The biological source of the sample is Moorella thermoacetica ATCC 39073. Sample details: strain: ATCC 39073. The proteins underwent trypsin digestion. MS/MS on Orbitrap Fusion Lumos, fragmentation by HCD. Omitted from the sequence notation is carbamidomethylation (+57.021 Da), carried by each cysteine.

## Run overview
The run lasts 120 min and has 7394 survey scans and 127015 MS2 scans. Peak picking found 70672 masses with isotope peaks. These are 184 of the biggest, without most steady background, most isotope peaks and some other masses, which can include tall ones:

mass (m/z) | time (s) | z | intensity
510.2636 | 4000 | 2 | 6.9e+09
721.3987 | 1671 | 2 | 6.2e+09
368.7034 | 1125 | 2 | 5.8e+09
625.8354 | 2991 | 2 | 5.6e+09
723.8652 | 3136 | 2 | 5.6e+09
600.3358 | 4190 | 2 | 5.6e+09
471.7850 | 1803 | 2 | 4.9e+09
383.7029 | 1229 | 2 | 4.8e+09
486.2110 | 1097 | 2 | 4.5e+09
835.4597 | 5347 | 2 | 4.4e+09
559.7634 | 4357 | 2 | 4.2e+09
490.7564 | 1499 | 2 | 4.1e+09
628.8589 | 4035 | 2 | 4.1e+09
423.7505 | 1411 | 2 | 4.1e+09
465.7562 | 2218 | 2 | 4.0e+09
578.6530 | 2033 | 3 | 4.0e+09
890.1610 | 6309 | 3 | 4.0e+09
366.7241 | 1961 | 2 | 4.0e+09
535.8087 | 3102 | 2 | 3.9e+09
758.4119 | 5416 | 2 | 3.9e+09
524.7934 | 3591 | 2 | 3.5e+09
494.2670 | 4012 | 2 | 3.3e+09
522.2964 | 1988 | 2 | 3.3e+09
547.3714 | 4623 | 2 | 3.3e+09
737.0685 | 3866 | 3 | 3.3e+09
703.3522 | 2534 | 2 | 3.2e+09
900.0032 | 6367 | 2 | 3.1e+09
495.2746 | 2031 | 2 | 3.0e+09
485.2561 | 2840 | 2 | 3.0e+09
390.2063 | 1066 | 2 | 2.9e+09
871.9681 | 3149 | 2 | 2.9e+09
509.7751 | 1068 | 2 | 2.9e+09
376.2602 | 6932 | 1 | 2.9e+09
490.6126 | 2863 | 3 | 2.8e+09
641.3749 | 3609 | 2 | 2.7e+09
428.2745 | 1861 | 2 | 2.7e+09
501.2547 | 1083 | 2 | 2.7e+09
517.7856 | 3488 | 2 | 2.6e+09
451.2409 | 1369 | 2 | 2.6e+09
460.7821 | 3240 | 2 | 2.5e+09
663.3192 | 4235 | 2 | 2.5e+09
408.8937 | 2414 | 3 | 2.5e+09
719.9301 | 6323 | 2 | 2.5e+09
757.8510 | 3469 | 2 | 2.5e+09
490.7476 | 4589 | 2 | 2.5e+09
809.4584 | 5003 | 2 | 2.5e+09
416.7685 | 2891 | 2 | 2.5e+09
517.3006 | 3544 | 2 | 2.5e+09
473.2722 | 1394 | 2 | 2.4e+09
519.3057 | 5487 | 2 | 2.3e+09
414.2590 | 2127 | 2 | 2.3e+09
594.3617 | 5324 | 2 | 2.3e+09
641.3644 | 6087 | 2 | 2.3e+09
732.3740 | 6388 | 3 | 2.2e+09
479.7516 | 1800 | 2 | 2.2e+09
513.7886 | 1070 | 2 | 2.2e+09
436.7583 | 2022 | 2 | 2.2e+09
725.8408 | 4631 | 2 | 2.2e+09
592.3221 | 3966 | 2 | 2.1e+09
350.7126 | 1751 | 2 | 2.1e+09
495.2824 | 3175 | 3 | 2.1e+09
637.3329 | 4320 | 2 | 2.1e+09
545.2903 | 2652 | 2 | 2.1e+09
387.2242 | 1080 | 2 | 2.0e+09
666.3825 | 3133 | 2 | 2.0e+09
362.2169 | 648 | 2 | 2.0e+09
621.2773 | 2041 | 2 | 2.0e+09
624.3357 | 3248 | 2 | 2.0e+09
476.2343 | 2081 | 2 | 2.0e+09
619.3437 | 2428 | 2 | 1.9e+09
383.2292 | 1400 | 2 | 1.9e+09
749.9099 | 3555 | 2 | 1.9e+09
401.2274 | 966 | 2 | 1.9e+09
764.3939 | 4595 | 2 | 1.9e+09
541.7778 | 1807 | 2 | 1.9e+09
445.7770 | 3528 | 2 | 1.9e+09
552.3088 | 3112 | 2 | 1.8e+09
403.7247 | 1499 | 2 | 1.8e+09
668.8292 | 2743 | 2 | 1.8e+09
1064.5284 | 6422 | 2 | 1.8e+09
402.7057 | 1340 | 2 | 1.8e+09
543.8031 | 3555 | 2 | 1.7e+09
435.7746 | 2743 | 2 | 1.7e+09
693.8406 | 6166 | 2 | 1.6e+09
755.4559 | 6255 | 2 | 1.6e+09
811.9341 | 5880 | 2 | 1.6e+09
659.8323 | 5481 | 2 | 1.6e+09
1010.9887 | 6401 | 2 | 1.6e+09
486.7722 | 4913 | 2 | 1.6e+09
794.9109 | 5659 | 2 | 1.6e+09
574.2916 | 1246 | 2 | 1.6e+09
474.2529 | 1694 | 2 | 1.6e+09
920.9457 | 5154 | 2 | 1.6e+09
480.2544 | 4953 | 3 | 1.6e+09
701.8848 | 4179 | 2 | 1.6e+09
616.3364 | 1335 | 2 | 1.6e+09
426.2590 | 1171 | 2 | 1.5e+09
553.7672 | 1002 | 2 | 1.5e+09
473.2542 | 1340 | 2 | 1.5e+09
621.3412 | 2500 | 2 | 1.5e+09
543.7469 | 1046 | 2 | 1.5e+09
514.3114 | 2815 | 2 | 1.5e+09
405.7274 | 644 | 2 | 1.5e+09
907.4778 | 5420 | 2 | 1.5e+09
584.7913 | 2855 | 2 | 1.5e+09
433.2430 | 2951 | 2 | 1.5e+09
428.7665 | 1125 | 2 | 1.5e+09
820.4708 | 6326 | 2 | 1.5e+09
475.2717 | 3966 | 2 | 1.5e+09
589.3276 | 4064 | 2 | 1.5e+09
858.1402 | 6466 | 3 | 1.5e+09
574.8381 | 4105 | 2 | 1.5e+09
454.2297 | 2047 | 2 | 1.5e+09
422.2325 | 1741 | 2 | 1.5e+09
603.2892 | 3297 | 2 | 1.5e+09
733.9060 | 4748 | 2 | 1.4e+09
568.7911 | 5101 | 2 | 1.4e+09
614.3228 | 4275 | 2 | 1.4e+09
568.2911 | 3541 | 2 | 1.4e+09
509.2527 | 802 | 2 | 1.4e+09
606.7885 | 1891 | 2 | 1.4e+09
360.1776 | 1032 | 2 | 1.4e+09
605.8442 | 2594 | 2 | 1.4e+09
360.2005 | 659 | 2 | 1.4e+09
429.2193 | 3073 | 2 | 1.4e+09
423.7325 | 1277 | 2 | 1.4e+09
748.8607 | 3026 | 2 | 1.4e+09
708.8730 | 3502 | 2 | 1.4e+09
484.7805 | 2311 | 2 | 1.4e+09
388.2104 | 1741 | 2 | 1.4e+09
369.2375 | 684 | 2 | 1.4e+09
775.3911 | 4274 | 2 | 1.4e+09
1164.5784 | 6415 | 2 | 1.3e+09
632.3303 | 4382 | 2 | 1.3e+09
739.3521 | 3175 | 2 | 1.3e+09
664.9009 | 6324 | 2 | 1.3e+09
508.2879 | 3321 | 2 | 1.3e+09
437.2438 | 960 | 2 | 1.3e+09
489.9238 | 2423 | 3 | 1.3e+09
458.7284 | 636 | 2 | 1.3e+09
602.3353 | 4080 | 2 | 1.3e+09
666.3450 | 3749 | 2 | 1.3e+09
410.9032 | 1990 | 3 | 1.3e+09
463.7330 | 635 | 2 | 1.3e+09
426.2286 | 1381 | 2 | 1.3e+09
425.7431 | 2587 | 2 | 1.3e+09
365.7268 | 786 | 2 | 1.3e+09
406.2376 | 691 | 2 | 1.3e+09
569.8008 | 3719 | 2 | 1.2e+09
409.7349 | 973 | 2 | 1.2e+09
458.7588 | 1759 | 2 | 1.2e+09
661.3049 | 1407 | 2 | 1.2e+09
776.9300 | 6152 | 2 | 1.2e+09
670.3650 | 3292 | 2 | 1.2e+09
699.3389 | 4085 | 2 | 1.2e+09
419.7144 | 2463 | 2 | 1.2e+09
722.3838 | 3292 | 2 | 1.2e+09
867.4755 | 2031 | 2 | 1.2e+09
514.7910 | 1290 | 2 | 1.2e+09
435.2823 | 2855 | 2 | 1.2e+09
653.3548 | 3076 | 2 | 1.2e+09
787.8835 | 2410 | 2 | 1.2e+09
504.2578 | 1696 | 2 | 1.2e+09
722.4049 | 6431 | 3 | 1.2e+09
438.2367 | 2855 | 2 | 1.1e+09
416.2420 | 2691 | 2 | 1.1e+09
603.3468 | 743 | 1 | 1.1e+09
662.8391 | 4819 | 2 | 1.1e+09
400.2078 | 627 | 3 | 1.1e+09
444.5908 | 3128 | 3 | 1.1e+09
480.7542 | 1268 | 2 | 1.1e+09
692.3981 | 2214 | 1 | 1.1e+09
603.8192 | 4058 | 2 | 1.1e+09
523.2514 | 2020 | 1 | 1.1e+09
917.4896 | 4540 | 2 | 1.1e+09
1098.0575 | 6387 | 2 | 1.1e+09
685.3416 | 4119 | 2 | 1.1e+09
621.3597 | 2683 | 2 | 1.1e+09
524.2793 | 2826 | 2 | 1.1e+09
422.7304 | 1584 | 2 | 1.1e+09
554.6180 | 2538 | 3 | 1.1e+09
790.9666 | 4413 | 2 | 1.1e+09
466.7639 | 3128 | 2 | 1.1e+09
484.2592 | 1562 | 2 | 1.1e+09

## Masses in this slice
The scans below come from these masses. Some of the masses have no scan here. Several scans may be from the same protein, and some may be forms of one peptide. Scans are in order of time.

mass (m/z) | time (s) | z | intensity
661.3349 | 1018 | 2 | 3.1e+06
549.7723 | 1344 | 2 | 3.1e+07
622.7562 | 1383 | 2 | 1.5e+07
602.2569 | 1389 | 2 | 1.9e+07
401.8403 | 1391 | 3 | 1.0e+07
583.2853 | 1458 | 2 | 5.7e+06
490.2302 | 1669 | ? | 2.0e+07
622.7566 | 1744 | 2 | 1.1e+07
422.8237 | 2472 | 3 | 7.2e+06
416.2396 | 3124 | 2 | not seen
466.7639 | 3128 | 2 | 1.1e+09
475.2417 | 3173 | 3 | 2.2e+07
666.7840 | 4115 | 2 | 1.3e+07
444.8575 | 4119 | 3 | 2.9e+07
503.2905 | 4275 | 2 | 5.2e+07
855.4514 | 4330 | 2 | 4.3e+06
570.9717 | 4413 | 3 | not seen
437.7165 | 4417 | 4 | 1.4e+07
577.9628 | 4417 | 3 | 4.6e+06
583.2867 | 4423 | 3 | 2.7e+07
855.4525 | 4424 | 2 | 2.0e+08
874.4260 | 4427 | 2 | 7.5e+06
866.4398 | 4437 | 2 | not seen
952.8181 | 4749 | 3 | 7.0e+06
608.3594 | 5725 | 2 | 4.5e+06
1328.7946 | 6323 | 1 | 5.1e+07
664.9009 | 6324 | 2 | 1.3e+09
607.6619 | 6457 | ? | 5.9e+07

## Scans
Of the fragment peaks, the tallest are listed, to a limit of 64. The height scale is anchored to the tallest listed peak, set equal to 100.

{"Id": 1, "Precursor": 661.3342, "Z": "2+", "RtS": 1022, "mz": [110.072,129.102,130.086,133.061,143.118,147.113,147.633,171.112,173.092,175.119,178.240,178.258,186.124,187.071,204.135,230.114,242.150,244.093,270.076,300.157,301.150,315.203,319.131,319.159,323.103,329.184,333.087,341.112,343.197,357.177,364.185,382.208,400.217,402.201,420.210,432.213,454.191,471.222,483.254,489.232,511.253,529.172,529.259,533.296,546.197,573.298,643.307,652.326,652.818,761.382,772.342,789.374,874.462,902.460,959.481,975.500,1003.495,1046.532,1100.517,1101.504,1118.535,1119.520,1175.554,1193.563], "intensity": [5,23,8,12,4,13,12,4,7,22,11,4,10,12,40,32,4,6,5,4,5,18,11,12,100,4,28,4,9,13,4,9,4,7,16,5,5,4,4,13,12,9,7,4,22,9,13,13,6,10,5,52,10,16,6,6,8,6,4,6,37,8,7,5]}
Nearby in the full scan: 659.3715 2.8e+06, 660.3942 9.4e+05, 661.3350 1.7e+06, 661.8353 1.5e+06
Labelled peaks: 147.11 is y1 +K | 204.14 is y2 +G | 319.16 is y3 +D | 420.21 is y4 +T | 533.30 is y5 +I | 573.30 is b5 | 789.37 is b7 +SE | 902.46 is b8 +I | 1118.54 is b10 +TD | 1175.55 is b11 +G | 129.10 is y1-18 | 130.09 is y1-17 | 186.12 is y2-18 | 301.15 is y3-18 | 402.20 is y4-18 | 643.31 is b6-17 | 772.34 is b7-17 | 1100.52 is b10-18 | 1101.50 is b10-17 | 761.38 is a7 | 874.46 is a8 | 652.33 is precursor-18^2+ | 652.82 is precursor-17^2+
Best candidate: RTVSESEITDGK
Chance of being right: 0.99

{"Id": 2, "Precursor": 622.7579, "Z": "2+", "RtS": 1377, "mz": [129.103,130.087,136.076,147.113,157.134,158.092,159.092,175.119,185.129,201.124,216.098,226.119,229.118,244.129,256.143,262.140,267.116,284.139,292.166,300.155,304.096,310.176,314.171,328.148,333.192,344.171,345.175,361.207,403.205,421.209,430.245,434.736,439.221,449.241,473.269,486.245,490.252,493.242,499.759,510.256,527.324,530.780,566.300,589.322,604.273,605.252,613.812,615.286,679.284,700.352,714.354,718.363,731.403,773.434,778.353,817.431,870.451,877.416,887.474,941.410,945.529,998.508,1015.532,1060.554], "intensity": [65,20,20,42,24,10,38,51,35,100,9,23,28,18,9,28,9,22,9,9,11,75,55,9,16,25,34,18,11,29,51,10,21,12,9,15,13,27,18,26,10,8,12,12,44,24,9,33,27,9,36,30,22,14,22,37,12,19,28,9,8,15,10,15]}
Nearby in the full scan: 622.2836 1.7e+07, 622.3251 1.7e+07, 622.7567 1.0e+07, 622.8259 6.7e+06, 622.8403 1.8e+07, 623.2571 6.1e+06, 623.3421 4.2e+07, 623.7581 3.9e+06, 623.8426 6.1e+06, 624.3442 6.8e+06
Labelled peaks: 175.12 is y1 +R | 403.21 is y4 +GGN | 679.28 is y6 +EM[Oxidation] | 778.35 is y7 +V | 941.41 is y8 +Y | 304.10 is b3 +GDM | 158.09 is y1-17 | 486.25 is y5-64 | 615.29 is y6-64 | 714.35 is y7-64 | 877.42 is y8-64 | 136.08 is imm. Y
Best candidate: GDMYVEM[Oxidation]GGNR
Chance of being right: 0.90
Probable co-eluting peptide: DLQNTNKPWK/2 at m/z 622.33, with 147.11 is y1 | 229.12 is b2 | 333.19 is y2 | 430.25 is y3 | 773.43 is y6 | 887.47 is y7 | 1015.53 is y8

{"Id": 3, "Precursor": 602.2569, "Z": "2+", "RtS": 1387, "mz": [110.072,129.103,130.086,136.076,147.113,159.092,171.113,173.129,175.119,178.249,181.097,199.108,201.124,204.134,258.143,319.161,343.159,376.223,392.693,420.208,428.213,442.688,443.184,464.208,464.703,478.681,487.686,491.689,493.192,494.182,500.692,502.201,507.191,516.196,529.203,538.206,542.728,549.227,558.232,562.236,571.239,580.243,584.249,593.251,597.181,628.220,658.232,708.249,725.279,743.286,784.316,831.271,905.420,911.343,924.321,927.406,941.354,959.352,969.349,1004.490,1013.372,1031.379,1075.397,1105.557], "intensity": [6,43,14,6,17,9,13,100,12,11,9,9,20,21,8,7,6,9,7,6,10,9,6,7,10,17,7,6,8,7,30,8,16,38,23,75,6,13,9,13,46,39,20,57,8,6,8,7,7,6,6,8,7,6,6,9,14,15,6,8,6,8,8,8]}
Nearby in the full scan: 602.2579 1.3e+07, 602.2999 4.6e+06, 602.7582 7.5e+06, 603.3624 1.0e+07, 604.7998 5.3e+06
Compared with scan 1, the neutral mass is about 118.15 Da lighter. Shared peaks include scan 1's y1, y2, y3 and y4. Shifted by that mass: scan 1's b8 to 784.32 (b7 here).
Labelled peaks: 147.11 is y1 +K | 204.13 is y2 +G | 319.16 is y3 +D | 420.21 is y4 +T | 502.20 is y9^2+ | 201.12 is b2 +TV | 784.32 is b7 | 129.10 is y1-18 | 130.09 is y1-17 | 258.14 is y5-18^2+ | 493.19 is y9-18^2+ | 542.73 is y10-18^2+ | 173.13 is a2 | 593.25 is precursor-18^2+
Best candidate: TVSESEITDGK with a calcium ion in place of two protons (+37.947 Da) (unlocalised)
Chance of being right: 0.90

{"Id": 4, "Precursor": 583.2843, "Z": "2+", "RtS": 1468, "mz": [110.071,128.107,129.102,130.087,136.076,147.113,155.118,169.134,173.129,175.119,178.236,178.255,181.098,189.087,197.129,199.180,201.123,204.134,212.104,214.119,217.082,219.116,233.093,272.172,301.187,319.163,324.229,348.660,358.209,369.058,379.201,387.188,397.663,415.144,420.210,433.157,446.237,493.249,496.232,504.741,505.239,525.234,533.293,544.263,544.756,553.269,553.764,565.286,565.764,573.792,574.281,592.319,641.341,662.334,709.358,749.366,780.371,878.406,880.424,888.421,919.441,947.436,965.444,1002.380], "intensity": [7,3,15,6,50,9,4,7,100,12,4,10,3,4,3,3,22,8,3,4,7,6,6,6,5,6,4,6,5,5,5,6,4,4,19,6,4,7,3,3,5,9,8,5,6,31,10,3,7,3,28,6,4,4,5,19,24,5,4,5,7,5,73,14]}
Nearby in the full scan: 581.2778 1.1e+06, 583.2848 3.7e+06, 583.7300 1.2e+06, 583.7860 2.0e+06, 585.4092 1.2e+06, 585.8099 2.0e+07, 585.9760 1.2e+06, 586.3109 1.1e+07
Relative to scan 3, the neutral mass is about 37.95 Da lighter. The peaks in common include scan 3's b2, y1, y2, y3 and y4.
Labelled peaks: 147.11 is y1 +K | 204.13 is y2 +G | 319.16 is y3 +D | 420.21 is y4 +T | 533.29 is y5 +I | 662.33 is y6 +E | 749.37 is y7 +S | 878.41 is y8 +E | 965.44 is y9 +S | 201.12 is b2 +TV | 129.10 is y1-18 | 130.09 is y1-17 | 947.44 is y9-18 | 173.13 is a2 | 574.28 is precursor-18^2+ | 189.09 is int. SE-28 | 217.08 is int. SE | 387.19 is int. ITDG | 433.16 is int. SESE
Best candidate: TVSESEITDGK
Chance of being right: 0.99

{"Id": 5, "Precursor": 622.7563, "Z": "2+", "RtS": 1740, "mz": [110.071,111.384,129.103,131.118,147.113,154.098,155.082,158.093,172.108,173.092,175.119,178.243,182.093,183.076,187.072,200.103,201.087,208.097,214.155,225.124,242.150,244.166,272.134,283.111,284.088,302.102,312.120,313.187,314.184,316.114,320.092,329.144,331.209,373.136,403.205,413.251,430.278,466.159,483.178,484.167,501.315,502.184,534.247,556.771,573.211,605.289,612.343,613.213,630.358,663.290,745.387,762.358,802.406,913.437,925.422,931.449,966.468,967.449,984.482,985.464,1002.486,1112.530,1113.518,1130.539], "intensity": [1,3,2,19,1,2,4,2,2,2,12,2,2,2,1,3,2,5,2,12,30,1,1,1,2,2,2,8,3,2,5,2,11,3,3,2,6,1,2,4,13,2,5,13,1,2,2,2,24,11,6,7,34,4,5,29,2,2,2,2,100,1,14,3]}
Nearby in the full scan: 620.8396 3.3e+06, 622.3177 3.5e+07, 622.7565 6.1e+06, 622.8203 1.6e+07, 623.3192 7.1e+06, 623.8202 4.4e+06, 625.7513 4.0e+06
Labelled peaks: 175.12 is y1 +R | 403.21 is y4 +GGN | 534.25 is y5 +M | 663.29 is y6 +E | 762.36 is y7 +V | 925.42 is y8 +Y | 320.09 is b3 +GDM[Oxidation] | 158.09 is y1-17 | 272.13 is y2-17
Best candidate: GDM[Oxidation]YVEMGGNR
Chance of being right: 0.90
Probable co-eluting peptide: IQAEGDEAVGVR/2 at m/z 622.32, with 242.15 is b2 | 313.19 is b3 | 331.21 is y3 | 430.28 is y4 | 501.32 is y5 | 630.36 is y6 | 745.39 is y7 | 802.41 is y8 | 931.45 is y9 | 1002.49 is y10

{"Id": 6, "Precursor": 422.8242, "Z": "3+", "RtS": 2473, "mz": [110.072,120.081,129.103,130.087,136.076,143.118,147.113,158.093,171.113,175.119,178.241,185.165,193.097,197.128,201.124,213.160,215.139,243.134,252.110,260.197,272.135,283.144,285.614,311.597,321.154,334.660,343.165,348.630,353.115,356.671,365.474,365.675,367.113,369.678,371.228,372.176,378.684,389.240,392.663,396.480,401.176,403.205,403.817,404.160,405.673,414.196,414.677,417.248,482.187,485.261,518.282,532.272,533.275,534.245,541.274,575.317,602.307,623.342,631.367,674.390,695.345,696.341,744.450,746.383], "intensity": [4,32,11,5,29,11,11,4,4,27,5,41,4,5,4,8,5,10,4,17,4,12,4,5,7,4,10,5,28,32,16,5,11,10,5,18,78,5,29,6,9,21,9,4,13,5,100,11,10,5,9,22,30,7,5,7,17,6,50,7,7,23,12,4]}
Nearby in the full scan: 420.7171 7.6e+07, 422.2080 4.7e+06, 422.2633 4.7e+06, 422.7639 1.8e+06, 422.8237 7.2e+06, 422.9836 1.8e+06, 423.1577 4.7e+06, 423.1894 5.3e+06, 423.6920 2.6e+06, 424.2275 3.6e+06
Labelled peaks: 175.12 is y1 +R | 403.21 is y4 +GGN | 534.25 is y5 +M | 482.19 is y8^2+ +YVE[Cation:Ca] | 365.47 is y9^3+ +M | 403.82 is y10^3+ +D | 158.09 is y1-17 | 272.14 is y2-17 | 136.08 is imm. Y
Best candidate: GDMYVEMGGNR plus a calcium ion in place of two protons (+37.947 Da), site not determined
Chance of being right: 0.40
Not ruled out: another sequence or form, 0.60

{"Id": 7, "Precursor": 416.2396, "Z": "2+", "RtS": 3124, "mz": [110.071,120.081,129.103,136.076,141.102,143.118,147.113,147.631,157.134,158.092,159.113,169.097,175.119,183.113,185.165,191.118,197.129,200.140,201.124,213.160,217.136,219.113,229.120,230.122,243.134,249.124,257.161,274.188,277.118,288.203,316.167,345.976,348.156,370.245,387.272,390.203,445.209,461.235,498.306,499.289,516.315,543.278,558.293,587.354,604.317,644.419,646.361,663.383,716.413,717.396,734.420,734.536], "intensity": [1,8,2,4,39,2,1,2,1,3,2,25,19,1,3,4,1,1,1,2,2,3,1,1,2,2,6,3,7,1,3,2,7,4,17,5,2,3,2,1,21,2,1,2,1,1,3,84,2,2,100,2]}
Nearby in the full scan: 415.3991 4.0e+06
Labelled peaks: 175.12 is y1 +R | 274.19 is y2 +V | 387.27 is y3 +L | 516.32 is y4 +E | 663.38 is y5 +F | 734.42 is y6 +A | 169.10 is b2 +PA | 316.17 is b3 +F | 445.21 is b4 +E | 558.29 is b5 +L | 158.09 is y1-17 | 257.16 is y2-17 | 370.25 is y3-17 | 498.31 is y4-18 | 499.29 is y4-17 | 646.36 is y5-17 | 716.41 is y6-18 | 717.40 is y6-17 | 141.10 is a2 | 185.17 is int. LV-28 | 191.12 is int. AF-28 | 213.16 is int. LV | 219.11 is int. AF | 243.13 is int. EL | 249.12 is int. FE-28 | 277.12 is int. FE | 348.16 is int. AFE | 390.20 is int. FEL | 120.08 is imm. F
Best candidate: PAFELVR
Chance of being right: 0.99

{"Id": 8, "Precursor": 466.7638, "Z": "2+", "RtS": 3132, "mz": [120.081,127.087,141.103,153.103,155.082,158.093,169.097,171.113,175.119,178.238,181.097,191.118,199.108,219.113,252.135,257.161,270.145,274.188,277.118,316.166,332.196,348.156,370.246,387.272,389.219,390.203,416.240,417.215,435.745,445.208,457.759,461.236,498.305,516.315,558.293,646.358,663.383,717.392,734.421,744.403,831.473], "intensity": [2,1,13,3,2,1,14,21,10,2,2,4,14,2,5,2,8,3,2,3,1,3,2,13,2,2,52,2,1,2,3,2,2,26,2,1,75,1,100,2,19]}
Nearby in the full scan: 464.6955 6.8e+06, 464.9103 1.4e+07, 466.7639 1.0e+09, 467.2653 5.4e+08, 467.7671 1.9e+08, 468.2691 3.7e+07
Against scan 7, this peptide measures about 101.05 Da heavier. Recurring here: scan 7's y1, y2, y3, y4, y5 and y6. Moved by the same mass: that scan's b2 to 270.15 (b3 here), b3 to 417.22 (b4 here).
Labelled peaks: 175.12 is y1 +R | 274.19 is y2 +V | 387.27 is y3 +L | 516.32 is y4 +E | 663.38 is y5 +F | 332.20 is y5^2+ | 734.42 is y6 +A | 831.47 is y7 +P | 416.24 is y7^2+ | 199.11 is b2 +TP | 270.15 is b3 +A | 417.22 is b4 +F | 158.09 is y1-17 | 257.16 is y2-17 | 370.25 is y3-17 | 498.31 is y4-18 | 646.36 is y5-17 | 717.39 is y6-17 | 181.10 is b2-18 | 252.14 is b3-18 | 171.11 is a2 | 389.22 is a4 | 457.76 is precursor-18^2+ | 141.10 is int. PA-28 | 169.10 is int. PA | 191.12 is int. AF-28 | 219.11 is int. AF | 277.12 is int. FE | 316.17 is int. PAF | 348.16 is int. AFE | 390.20 is int. FEL | 445.21 is int. PAFE | 461.24 is int. AFEL | 558.29 is int. PAFEL | 120.08 is imm. F
Best candidate: TPAFELVR
Chance of being right: 0.99

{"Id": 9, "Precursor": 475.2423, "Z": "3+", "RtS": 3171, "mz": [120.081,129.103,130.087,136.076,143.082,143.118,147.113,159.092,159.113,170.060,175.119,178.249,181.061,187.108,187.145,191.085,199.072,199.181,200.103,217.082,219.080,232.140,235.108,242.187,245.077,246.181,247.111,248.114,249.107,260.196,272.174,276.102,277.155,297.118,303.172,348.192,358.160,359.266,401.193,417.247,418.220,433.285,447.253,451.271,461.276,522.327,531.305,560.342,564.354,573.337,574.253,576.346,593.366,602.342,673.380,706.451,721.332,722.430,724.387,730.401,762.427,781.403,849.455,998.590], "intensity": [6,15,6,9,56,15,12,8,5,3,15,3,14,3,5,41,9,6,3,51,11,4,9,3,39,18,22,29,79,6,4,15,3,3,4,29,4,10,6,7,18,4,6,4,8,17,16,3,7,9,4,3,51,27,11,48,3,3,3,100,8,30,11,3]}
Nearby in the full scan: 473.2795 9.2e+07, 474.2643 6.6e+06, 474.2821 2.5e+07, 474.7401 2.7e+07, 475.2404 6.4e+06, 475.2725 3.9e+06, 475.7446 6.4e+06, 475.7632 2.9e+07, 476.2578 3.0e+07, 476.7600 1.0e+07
Labelled peaks: 175.12 is y1 +R | 417.25 is y3 +LE | 573.34 is y5 +GV | 849.46 is y7 +FE | 721.33 is b6 | 120.08 is imm. F
Best candidate: KMQADFEGVLER at M+1
Chance of being right: 0.40
Not ruled out: another sequence or form, 0.60

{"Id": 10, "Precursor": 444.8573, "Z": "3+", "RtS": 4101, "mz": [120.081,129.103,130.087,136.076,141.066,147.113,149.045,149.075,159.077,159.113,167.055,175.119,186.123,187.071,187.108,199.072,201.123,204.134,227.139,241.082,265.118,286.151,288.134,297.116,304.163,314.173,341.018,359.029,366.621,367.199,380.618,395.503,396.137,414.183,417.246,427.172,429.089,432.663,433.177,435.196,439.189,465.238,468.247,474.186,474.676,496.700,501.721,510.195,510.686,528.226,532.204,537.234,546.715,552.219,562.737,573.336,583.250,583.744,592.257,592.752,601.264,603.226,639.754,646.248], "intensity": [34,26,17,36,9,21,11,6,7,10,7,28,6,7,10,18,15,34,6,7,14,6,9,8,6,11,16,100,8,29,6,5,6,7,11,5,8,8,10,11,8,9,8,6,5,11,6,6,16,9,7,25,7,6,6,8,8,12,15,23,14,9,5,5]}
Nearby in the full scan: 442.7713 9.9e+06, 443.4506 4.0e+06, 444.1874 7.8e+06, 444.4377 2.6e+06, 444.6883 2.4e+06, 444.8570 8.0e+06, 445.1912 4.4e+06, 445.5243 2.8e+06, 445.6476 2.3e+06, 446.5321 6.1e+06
Labelled peaks: 175.12 is y1 +R | 304.16 is y2 +E | 417.25 is y3 +L | 573.34 is y5 +GV | 537.23 is y9^2+ | 601.26 is y10^2+ +Q | 286.15 is y2-18 | 528.23 is y9-18^2+ | 592.26 is y10-18^2+ | 592.75 is y10-17^2+ | 120.08 is imm. F
Best candidate: MQADFEGVLER + a calcium ion in place of two protons (+37.947 Da) (site open)
Chance of being right: 0.90

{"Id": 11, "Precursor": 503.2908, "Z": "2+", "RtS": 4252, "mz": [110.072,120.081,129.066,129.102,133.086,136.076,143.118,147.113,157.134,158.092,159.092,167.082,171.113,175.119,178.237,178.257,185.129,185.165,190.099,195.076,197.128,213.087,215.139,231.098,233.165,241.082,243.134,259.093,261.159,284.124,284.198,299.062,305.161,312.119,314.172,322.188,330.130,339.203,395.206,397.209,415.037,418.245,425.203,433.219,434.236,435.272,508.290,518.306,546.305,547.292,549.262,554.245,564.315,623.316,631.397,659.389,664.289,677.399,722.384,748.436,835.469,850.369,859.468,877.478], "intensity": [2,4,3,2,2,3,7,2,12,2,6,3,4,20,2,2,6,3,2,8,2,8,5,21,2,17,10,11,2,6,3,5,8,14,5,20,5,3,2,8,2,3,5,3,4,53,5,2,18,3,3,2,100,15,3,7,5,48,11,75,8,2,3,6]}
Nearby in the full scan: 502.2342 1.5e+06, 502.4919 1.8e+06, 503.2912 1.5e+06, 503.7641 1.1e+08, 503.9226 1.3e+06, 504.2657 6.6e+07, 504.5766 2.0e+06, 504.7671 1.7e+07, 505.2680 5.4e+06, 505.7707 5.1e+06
Labelled peaks: 175.12 is y1 +R | 395.21 is y3 +YG | 508.29 is y4 +I | 623.32 is y5 +D | 722.38 is y6 +V | 835.47 is y7 +L | 171.11 is b2 +GI | 284.20 is b3 +L | 158.09 is y1-17 | 143.12 is a2 | 136.08 is imm. Y
Best candidate: GILVDIYGR
Chance of being right: 0.90

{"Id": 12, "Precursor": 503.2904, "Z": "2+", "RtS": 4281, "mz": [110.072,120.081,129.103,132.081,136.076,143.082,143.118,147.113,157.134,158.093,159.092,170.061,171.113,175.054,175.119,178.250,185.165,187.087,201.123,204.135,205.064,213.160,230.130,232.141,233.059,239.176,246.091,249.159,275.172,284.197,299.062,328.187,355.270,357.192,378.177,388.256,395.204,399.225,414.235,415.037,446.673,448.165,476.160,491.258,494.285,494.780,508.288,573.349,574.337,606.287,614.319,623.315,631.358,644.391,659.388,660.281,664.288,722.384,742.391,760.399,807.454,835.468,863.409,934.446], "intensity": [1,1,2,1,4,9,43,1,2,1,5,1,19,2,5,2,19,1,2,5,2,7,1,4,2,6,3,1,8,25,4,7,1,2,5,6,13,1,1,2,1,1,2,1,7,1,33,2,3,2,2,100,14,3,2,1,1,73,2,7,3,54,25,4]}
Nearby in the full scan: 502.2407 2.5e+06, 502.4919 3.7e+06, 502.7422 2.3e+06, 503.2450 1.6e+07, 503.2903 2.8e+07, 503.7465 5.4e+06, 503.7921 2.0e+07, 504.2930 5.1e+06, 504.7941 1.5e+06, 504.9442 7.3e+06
The same precursor as scan 11 and at about the same time. The peaks in common include that scan's b2, b3, y1, y3, y4, y5, y6 and y7.
Labelled peaks: 175.12 is y1 +R | 232.14 is y2 +G | 395.20 is y3 +Y | 508.29 is y4 +I | 623.32 is y5 +D | 722.38 is y6 +V | 835.47 is y7 +L | 171.11 is b2 +GI | 284.20 is b3 +L | 158.09 is y1-17 | 378.18 is y3-17 | 491.26 is y4-17 | 606.29 is y5-17 | 143.12 is a2 | 494.29 is precursor-18^2+ | 494.78 is precursor-17^2+ | 185.17 is int. LV-28 | 213.16 is int. LV | 328.19 is int. LVD | 136.08 is imm. Y
Best candidate: GILVDIYGR
Chance of being right: 0.99

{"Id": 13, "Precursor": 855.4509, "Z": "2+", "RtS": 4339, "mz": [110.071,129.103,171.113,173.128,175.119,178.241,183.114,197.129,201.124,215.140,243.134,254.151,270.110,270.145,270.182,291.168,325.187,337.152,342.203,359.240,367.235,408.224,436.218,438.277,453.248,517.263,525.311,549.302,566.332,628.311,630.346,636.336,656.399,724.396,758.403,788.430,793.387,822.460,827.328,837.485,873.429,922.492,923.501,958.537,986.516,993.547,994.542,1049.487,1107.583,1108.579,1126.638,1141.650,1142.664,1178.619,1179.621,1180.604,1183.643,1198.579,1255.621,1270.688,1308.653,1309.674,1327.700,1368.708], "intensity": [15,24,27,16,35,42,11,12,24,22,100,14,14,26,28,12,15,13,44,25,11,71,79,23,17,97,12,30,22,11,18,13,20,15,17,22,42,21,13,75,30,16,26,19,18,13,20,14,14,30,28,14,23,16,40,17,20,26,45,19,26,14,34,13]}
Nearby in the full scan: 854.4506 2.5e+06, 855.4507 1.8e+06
Labelled peaks: 291.17 is y3 +GSK | 517.26 is y5 +PE | 630.35 is y6 +I | 758.40 is y7 +Q | 873.43 is y8 +D | 986.52 is y9 +I | 1198.58 is y11 +PD | 1255.62 is y12 +G | 628.31 is y12^2+ | 1368.71 is y13 +I | 243.13 is b2 +IE | 342.20 is b3 +V | 724.40 is b7 | 837.49 is b8 +I | 129.10 is y1-18 | 1180.60 is y11-18 | 215.14 is a2 | 270.11 is int. GPD | 270.18 is int. VIG | 367.24 is int. VIGP
Best candidate: IEVIGPDIDQIPEGSK
Chance of being right: 0.99

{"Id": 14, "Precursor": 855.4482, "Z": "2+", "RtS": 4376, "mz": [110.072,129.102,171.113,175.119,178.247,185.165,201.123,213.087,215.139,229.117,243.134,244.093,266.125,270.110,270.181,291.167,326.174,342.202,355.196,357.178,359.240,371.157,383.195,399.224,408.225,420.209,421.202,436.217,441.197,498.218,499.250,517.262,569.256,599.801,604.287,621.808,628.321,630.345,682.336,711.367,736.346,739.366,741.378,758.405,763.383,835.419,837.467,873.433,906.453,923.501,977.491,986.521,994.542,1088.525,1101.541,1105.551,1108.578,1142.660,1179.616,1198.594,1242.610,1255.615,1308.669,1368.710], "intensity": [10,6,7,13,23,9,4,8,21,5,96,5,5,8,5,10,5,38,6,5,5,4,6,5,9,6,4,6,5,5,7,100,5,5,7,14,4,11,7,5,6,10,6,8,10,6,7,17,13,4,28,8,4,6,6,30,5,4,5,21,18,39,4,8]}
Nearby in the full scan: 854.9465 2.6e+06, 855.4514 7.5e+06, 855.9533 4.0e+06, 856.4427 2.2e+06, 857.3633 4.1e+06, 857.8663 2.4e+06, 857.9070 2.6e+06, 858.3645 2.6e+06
The same precursor as scan 13. Recurring here: that scan's y5, y6, y7, y8, y9, y11, y12 and y13.
Labelled peaks: 291.17 is y3 +GSK | 420.21 is y4 +E | 517.26 is y5 +P | 630.35 is y6 +I | 758.41 is y7 +Q | 873.43 is y8 +D | 986.52 is y9 +I | 1101.54 is y10 +D | 1198.59 is y11 +P | 599.80 is y11^2+ | 1255.62 is y12 +G | 1368.71 is y13 +I | 243.13 is b2 +IE | 342.20 is b3 +V | 837.47 is b8 | 129.10 is y1-18 | 499.25 is y5-18 | 741.38 is y7-17 | 215.14 is a2 | 171.11 is int. IG | 201.12 is int. EV-28 | 213.09 is int. PD | 229.12 is int. EV | 244.09 is int. DQ | 270.11 is int. GPD | 270.18 is int. VIG | 326.17 is int. PDI | 357.18 is int. IDQ | 371.16 is int. PEGS | 383.20 is int. IGPD | 399.22 is int. EVIG | 441.20 is int. PDID | 569.26 is int. PDIDQ | 682.34 is int. PDIDQI
Best candidate: IEVIGPDIDQIPEGSK
Chance of being right: 0.90

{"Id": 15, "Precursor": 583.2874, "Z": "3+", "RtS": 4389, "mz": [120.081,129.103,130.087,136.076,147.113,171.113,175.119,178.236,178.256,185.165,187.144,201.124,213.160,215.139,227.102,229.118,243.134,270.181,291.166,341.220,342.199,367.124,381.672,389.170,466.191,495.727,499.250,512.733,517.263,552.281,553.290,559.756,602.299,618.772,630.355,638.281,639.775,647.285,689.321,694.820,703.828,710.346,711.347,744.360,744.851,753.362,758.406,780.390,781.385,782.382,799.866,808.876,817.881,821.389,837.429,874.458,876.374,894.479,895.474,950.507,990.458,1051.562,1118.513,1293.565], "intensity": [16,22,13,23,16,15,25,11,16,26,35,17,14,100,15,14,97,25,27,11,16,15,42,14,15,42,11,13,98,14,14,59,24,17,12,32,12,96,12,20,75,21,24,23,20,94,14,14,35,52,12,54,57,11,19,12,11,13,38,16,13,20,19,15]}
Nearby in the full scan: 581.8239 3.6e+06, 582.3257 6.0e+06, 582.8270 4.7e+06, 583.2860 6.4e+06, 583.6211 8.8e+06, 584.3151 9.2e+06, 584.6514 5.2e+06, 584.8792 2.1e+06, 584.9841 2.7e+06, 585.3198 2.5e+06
Relative to scan 13, this peptide measures about 37.95 Da heavier. The peaks in common include that scan's b2, b3, y3, y5, y6 and y7. Moved by the same mass, divided by the ion's charge: scan 13's y12 to 1293.57, y12^2+ to 647.29.
Labelled peaks: 147.11 is y1 +K | 291.17 is y3 +GS | 517.26 is y5 +PE | 630.36 is y6 +I | 758.41 is y7 +Q | 512.73 is y9^2+ +ID[Cation:Ca] | 618.77 is y11^2+ +PD | 1293.57 is y12 +G | 647.29 is y12^2+ | 703.83 is y13^2+ +I | 753.36 is y14^2+ +V | 817.88 is y15^2+ +E | 243.13 is b2 +IE | 342.20 is b3 +V | 990.46 is b9 | 1118.51 is b10 +Q | 129.10 is y1-18 | 130.09 is y1-17 | 499.25 is y5-18 | 638.28 is y12-18^2+ | 694.82 is y13-18^2+ | 744.36 is y14-18^2+ | 744.85 is y14-17^2+ | 808.88 is y15-18^2+ | 215.14 is a2 | 171.11 is int. IG | 185.17 is int. VI-28 | 201.12 is int. EV-28 | 213.16 is int. VI | 227.10 is int. PE | 229.12 is int. EV | 270.18 is int. VIG
Best candidate: IEVIGPDIDQIPEGSK and a calcium ion in place of two protons (+37.947 Da), position not fixed by the fragments
Chance of being right: 0.90

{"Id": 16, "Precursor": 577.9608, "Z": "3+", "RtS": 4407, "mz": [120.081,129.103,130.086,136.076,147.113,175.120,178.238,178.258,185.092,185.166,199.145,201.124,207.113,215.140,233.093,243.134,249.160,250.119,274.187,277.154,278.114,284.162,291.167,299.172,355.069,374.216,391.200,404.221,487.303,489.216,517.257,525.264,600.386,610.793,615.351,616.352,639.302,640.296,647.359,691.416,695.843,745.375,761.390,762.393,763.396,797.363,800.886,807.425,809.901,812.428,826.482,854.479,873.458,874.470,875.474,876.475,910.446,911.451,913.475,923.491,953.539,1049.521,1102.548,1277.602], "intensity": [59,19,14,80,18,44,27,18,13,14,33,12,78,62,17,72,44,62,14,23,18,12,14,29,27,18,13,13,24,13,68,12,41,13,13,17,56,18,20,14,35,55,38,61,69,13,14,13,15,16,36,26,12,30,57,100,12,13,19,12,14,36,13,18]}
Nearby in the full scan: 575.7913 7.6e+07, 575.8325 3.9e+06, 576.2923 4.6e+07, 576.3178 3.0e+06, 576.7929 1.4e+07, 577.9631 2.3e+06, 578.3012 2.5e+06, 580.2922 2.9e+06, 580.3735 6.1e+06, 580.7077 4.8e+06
Against scan 13, this peptide measures about 21.97 Da heavier. Shared peaks include scan 13's b2, y3 and y5. Moved by the same mass, divided by the ion's charge: scan 13's y12 to 1277.60, y12^2+ to 639.30.
Labelled peaks: 147.11 is y1 +K | 291.17 is y3 +GS | 517.26 is y5 +PE | 610.79 is y11^2+ | 1277.60 is y12 +G | 639.30 is y12^2+ | 695.84 is y13^2+ +I | 745.38 is y14^2+ +V | 809.90 is y15^2+ +E | 243.13 is b2 +IE | 1102.55 is b10 | 129.10 is y1-18 | 130.09 is y1-17 | 800.89 is y15-18^2+ | 215.14 is a2
Best candidate: IEVIGPDIDQIPEGSK, carrying a sodium ion in place of a proton (+21.982 Da) at an undetermined site
Chance of being right: 0.90

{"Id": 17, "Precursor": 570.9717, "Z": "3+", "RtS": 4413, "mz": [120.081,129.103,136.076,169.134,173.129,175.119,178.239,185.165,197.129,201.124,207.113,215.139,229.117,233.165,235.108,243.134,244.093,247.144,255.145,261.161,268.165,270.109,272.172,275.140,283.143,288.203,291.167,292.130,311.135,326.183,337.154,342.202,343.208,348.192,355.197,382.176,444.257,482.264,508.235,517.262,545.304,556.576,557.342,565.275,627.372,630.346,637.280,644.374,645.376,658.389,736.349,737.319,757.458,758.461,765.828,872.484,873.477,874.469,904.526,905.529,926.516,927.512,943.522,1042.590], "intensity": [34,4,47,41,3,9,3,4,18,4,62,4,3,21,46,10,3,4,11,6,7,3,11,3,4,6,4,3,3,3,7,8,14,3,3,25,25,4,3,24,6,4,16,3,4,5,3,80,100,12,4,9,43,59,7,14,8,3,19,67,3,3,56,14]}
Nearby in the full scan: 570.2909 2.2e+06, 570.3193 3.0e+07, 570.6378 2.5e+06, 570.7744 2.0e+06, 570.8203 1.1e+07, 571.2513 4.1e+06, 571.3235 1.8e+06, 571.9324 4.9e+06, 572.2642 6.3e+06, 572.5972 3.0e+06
Labelled peaks: 291.17 is y3 +GSK | 517.26 is y5 +PE | 630.35 is y6 +I | 243.13 is b2 +IE | 342.20 is b3 +V | 129.10 is y1-18 | 215.14 is a2
Best candidate: IEVIGPDIDQIPEGSK at M+1
Chance of being right: 0.55
Not ruled out: another sequence or form, 0.45

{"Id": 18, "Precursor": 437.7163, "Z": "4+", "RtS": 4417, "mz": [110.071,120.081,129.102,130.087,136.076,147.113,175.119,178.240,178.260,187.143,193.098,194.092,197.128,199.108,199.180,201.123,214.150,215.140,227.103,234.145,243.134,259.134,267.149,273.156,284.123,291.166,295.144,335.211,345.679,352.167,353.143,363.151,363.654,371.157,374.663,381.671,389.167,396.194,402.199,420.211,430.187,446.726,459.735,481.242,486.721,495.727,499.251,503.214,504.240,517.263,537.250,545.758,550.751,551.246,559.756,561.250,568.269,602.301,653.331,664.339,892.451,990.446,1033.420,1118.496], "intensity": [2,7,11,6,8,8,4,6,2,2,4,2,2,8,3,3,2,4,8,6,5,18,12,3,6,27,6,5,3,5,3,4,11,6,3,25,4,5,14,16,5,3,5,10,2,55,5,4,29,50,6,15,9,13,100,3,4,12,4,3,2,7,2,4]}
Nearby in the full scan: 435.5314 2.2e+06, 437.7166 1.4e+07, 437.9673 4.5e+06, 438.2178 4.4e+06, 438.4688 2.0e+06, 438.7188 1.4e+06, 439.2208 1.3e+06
The same neutral mass as scan 15, in a different charge state and at about the same time. A modification may sit on another residue here, which would move the fragments between the two sites. Shared peaks include that scan's b2, b9, b10, y1, y3 and y5.
Labelled peaks: 147.11 is y1 +K | 234.15 is y2 +S | 291.17 is y3 +G | 420.21 is y4 +E | 517.26 is y5 +P | 259.13 is y5^2+ | 243.13 is b2 +IE | 990.45 is b9 | 1118.50 is b10 +Q | 129.10 is y1-18 | 130.09 is y1-17 | 273.16 is y3-18 | 402.20 is y4-18 | 499.25 is y5-18 | 215.14 is a2 | 284.12 is int. PEG | 371.16 is int. PEGS
Best candidate: IEVIGPDIDQIPEGSK, carrying a calcium ion in place of two protons (+37.947 Da) at an undetermined site
Chance of being right: 0.90

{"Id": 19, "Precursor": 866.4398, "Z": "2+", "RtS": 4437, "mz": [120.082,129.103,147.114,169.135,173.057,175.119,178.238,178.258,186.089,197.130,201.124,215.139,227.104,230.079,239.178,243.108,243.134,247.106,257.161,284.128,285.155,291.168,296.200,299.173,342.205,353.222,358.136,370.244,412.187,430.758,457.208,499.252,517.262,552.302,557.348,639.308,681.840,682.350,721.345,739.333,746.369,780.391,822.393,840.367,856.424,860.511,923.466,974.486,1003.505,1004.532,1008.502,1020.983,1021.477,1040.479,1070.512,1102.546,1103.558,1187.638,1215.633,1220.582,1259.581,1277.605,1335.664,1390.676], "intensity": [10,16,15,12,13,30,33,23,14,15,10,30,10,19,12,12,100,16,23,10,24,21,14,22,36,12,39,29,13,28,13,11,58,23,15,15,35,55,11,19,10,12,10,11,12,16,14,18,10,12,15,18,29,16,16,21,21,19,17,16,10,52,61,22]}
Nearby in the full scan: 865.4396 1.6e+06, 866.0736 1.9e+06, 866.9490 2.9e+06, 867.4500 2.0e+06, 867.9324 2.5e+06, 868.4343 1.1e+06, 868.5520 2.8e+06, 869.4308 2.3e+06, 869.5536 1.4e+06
Same neutral mass as scan 16, in a different charge state. Shared peaks include scan 16's b2, b10, y1, y3, y5, y12 and y12^2+.
Labelled peaks: 147.11 is y1 +K | 291.17 is y3 +GS | 517.26 is y5 +PE | 1008.50 is y9 | 1220.58 is y11 +PD | 1277.61 is y12 +G | 639.31 is y12^2+ | 1390.68 is y13 +I | 243.13 is b2 +IE | 342.21 is b3 +V | 974.49 is b9 | 1102.55 is b10 +Q | 1215.63 is b11 +I | 129.10 is y1-18 | 499.25 is y5-18 | 1259.58 is y12-18 | 215.14 is a2 | 1187.64 is a11 | 1103.56 is b10 isotope
Best candidate: IEVIGPDIDQIPEGSK, carrying a sodium ion in place of a proton (+21.982 Da) at an undetermined site
Chance of being right: 0.90

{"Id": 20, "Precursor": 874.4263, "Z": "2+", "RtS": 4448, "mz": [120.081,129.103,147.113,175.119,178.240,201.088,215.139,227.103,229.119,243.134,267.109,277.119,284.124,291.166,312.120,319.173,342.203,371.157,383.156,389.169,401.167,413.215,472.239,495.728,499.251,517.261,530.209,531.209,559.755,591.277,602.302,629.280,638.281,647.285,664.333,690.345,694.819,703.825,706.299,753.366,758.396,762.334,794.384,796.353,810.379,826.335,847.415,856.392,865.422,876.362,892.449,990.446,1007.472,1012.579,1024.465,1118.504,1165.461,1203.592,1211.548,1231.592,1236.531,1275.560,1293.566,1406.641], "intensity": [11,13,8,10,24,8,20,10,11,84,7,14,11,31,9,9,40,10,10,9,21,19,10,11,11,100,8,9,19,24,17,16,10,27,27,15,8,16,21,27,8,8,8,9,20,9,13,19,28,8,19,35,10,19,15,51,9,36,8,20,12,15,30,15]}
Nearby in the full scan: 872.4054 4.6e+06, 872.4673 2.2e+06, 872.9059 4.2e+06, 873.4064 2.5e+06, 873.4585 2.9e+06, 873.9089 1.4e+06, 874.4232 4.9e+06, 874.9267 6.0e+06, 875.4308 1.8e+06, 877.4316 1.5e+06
Same neutral mass as scan 18, at another charge. Shared peaks include that scan's b2, b9, b10, y1, y3 and y5.
Labelled peaks: 147.11 is y1 +K | 291.17 is y3 +GS | 517.26 is y5 +PE | 1236.53 is y11 | 1293.57 is y12 +G | 647.29 is y12^2+ | 1406.64 is y13 +I | 703.83 is y13^2+ | 753.37 is y14^2+ +V | 243.13 is b2 +IE | 342.20 is b3 +V | 762.33 is b7 | 990.45 is b9 +ID | 1118.50 is b10 +Q | 1231.59 is b11 +I | 129.10 is y1-18 | 499.25 is y5-18 | 1275.56 is y12-18 | 638.28 is y12-18^2+ | 694.82 is y13-18^2+ | 215.14 is a2 | 1203.59 is a11 | 865.42 is precursor-18^2+ | 227.10 is int. PE | 229.12 is int. EV | 284.12 is int. PEG | 371.16 is int. PEGS
Best candidate: IEVIGPDIDQIPEGSK with a calcium ion in place of two protons (+37.947 Da); the site is not settled
Chance of being right: 0.90

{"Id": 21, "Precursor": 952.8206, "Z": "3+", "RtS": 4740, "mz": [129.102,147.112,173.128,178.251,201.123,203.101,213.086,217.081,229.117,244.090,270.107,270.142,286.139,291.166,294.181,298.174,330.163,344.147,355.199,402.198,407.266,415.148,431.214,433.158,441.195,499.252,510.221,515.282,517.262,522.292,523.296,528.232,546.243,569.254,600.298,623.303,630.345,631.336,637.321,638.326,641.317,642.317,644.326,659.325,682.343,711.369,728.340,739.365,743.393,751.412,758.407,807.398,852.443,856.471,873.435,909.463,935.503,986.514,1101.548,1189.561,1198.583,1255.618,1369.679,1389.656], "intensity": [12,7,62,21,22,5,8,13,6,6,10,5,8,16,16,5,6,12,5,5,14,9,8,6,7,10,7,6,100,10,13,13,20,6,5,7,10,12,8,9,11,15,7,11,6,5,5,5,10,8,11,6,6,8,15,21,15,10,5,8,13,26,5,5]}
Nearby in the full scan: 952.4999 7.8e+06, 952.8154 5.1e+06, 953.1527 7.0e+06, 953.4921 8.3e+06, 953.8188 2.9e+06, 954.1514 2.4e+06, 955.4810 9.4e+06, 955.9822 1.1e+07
Compared with scan 13, the neutral mass is about 1146.55 Da heavier. The peaks in common include scan 13's y3, y5, y6, y7, y8, y9, y11 and y12.
Labelled peaks: 147.11 is y1 +K | 291.17 is y3 +GS | 517.26 is y5 +PE | 630.35 is y6 +I | 758.41 is y7 +Q | 873.44 is y8 +D | 986.51 is y9 +I | 1101.55 is y10 +D | 1198.58 is y11 +P | 1255.62 is y12 +G | 201.12 is b2 +TV | 1389.66 is b13 | 129.10 is y1-18 | 402.20 is y4-18 | 499.25 is y5-18 | 1369.68 is y26-17^2+ | 270.14 is b3-18 | 728.34 is b7-18 | 173.13 is a2 | 213.09 is int. PD | 217.08 is int. SE | 229.12 is int. EV | 270.11 is int. GPD | 344.15 is int. DID | 431.21 is int. SEIT | 433.16 is int. SESE | 441.20 is int. PDID | 569.25 is int. PDIDQ | 682.34 is int. PDIDQI
Best candidate: TVSESEITDGKIEVIGPDIDQIPEGSK
Chance of being right: 0.90

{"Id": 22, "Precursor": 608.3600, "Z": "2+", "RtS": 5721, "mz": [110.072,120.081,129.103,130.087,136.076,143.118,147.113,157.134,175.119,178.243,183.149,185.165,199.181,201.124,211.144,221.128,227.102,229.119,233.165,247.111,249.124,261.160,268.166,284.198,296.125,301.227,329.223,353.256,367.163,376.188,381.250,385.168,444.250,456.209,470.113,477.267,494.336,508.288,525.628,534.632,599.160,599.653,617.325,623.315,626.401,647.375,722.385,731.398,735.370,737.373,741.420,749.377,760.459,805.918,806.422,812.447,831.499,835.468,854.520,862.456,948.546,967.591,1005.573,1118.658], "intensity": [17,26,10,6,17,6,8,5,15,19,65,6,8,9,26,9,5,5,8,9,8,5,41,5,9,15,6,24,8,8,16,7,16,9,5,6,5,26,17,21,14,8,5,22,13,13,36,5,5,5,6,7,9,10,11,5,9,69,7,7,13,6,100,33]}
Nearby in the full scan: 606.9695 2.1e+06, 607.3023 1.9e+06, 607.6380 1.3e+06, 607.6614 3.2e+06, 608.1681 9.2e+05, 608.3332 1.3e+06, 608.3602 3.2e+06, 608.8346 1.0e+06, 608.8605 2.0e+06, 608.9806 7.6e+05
Relative to scan 11, the neutral mass is about 210.14 Da heavier. Recurring here: scan 11's y1, y4, y5, y6 and y7. Moved by the same mass: scan 11's b2 to 381.25 (b4 here), b3 to 494.34 (b5 here).
Labelled peaks: 175.12 is y1 +R | 508.29 is y4 +IYG | 623.32 is y5 +D | 722.39 is y6 +V | 835.47 is y7 +L | 948.55 is y8 +I | 1005.57 is y9 +G | 1118.66 is y10 +L | 211.14 is b2 +PL | 268.17 is b3 +G | 381.25 is b4 +I | 494.34 is b5 +L | 183.15 is a2 | 353.26 is a4 | 201.12 is int. DI-28 | 229.12 is int. DI | 284.20 is int. LGI | 136.08 is imm. Y
Best candidate: PLGILVDIYGR
Chance of being right: 0.99

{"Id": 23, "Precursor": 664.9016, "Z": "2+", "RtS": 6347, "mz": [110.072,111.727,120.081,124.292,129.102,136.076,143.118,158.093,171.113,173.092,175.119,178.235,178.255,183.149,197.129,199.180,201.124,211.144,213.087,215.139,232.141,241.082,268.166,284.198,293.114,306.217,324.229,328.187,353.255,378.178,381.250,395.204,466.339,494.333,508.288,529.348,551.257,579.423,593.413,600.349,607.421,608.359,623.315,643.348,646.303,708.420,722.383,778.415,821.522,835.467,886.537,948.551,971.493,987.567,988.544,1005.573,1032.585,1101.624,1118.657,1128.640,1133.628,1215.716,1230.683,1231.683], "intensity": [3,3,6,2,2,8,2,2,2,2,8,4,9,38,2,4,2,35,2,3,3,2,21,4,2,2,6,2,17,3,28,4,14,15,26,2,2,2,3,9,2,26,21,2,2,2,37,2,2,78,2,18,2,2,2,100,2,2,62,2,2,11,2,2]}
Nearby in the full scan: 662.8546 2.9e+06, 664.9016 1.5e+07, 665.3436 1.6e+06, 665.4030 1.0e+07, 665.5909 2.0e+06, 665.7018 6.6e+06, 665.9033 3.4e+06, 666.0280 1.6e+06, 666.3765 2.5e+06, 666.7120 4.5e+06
Relative to scan 22, this peptide measures about 113.08 Da heavier. Shared peaks include that scan's y1, y4, y5, y6, y7, y8, y9 and y10. Moved by the same mass: scan 22's b2 to 324.23 (b3 here), b3 to 381.25 (b4 here), b4 to 494.33 (b5 here), b5 to 607.42 (b6 here).
Labelled peaks: 175.12 is y1 +R | 232.14 is y2 +G | 395.20 is y3 +Y | 508.29 is y4 +I | 623.32 is y5 +D | 722.38 is y6 +V | 835.47 is y7 +L | 948.55 is y8 +I | 1005.57 is y9 +G | 1118.66 is y10 +L | 1215.72 is y11 +P | 608.36 is y11^2+ | 211.14 is b2 +LP | 324.23 is b3 +L | 381.25 is b4 +G | 494.33 is b5 +I | 607.42 is b6 +L | 158.09 is y1-17 | 378.18 is y3-17 | 987.57 is y9-18 | 988.54 is y9-17 | 1101.62 is y10-17 | 306.22 is b3-18 | 183.15 is a2 | 353.26 is a4 | 466.34 is a5 | 579.42 is a6 | 143.12 is int. LG-28 | 171.11 is int. LG | 268.17 is int. PLG | 284.20 is int. LGI | 328.19 is int. LVD | 136.08 is imm. Y
Best candidate: LPLGILVDIYGR
Chance of being right: 0.99

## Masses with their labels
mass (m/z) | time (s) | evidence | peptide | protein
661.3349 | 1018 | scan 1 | RTVSESEITDGK | Carbon monoxide dehydrogenase/acetyl-CoA synthase subunit alpha (P27988)
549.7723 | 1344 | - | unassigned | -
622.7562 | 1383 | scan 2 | GDMYVEM[Oxidation]GGNR | Carbon monoxide dehydrogenase/acetyl-CoA synthase subunit alpha (P27988)
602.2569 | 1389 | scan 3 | TVSESEITDGK, carrying a calcium ion in place of two protons (+37.947 Da) at an undetermined site | Carbon monoxide dehydrogenase/acetyl-CoA synthase subunit alpha (P27988)
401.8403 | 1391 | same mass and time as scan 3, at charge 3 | TVSESEITDGK with a calcium ion in place of two protons (+37.947 Da) (unlocalised) | Carbon monoxide dehydrogenase/acetyl-CoA synthase subunit alpha (P27988)
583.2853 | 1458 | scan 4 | TVSESEITDGK | Carbon monoxide dehydrogenase/acetyl-CoA synthase subunit alpha (P27988)
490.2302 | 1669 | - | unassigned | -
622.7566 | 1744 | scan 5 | GDM[Oxidation]YVEMGGNR | Carbon monoxide dehydrogenase/acetyl-CoA synthase subunit alpha (P27988)
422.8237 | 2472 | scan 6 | GDMYVEMGGNR and a calcium ion in place of two protons (+37.947 Da), position not fixed by the fragments (only a guess) | Carbon monoxide dehydrogenase/acetyl-CoA synthase subunit alpha (P27988), if the peptide is right
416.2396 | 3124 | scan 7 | PAFELVR | Carbon monoxide dehydrogenase/acetyl-CoA synthase subunit alpha (P27988)
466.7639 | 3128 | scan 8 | TPAFELVR | Carbon monoxide dehydrogenase/acetyl-CoA synthase subunit alpha (P27988)
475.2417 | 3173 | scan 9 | KMQADFEGVLER at M+1 (only a guess) | Carbon monoxide dehydrogenase/acetyl-CoA synthase subunit alpha (P27988), if the peptide is right
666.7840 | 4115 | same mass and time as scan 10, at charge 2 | MQADFEGVLER plus a calcium ion in place of two protons (+37.947 Da), site not determined | Carbon monoxide dehydrogenase/acetyl-CoA synthase subunit alpha (P27988)
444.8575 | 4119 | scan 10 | MQADFEGVLER plus a calcium ion in place of two protons (+37.947 Da), site not determined | Carbon monoxide dehydrogenase/acetyl-CoA synthase subunit alpha (P27988)
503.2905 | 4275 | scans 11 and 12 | GILVDIYGR | Carbon monoxide dehydrogenase/acetyl-CoA synthase subunit alpha (P27988)
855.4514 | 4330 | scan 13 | IEVIGPDIDQIPEGSK | Carbon monoxide dehydrogenase/acetyl-CoA synthase subunit alpha (P27988)
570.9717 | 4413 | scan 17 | IEVIGPDIDQIPEGSK at M+1 (uncertain) | Carbon monoxide dehydrogenase/acetyl-CoA synthase subunit alpha (P27988), if the peptide is right
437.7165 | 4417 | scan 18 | IEVIGPDIDQIPEGSK, carrying a calcium ion in place of two protons (+37.947 Da) at an undetermined site | Carbon monoxide dehydrogenase/acetyl-CoA synthase subunit alpha (P27988)
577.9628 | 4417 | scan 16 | IEVIGPDIDQIPEGSK plus a sodium ion in place of a proton (+21.982 Da), site not determined | Carbon monoxide dehydrogenase/acetyl-CoA synthase subunit alpha (P27988)
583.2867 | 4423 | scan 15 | IEVIGPDIDQIPEGSK with a calcium ion in place of two protons (+37.947 Da); the site is not settled | Carbon monoxide dehydrogenase/acetyl-CoA synthase subunit alpha (P27988)
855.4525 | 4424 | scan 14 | IEVIGPDIDQIPEGSK | Carbon monoxide dehydrogenase/acetyl-CoA synthase subunit alpha (P27988)
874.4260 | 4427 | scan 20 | IEVIGPDIDQIPEGSK with a calcium ion in place of two protons (+37.947 Da); the site is not settled | Carbon monoxide dehydrogenase/acetyl-CoA synthase subunit alpha (P27988)
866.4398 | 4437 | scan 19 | IEVIGPDIDQIPEGSK plus a sodium ion in place of a proton (+21.982 Da), site not determined | Carbon monoxide dehydrogenase/acetyl-CoA synthase subunit alpha (P27988)
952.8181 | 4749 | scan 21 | TVSESEITDGKIEVIGPDIDQIPEGSK | Carbon monoxide dehydrogenase/acetyl-CoA synthase subunit alpha (P27988)
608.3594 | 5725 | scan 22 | PLGILVDIYGR | Carbon monoxide dehydrogenase/acetyl-CoA synthase subunit alpha (P27988)
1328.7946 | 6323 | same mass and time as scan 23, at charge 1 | LPLGILVDIYGR | Carbon monoxide dehydrogenase/acetyl-CoA synthase subunit alpha (P27988)
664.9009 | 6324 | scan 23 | LPLGILVDIYGR | Carbon monoxide dehydrogenase/acetyl-CoA synthase subunit alpha (P27988)
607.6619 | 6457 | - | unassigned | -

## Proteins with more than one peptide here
- Scans 1, 2, 3, 4, 5, 7, 8, 10, 11, 12, 13, 14, 15, 16, 18, 19, 20, 21, 22 and 23: 11 peptides of Carbon monoxide dehydrogenase/acetyl-CoA synthase subunit alpha (P27988). These scans cover residues 336-393 and 395-405 of its 729 residues. Scans 6, 9 and 17 may belong here too.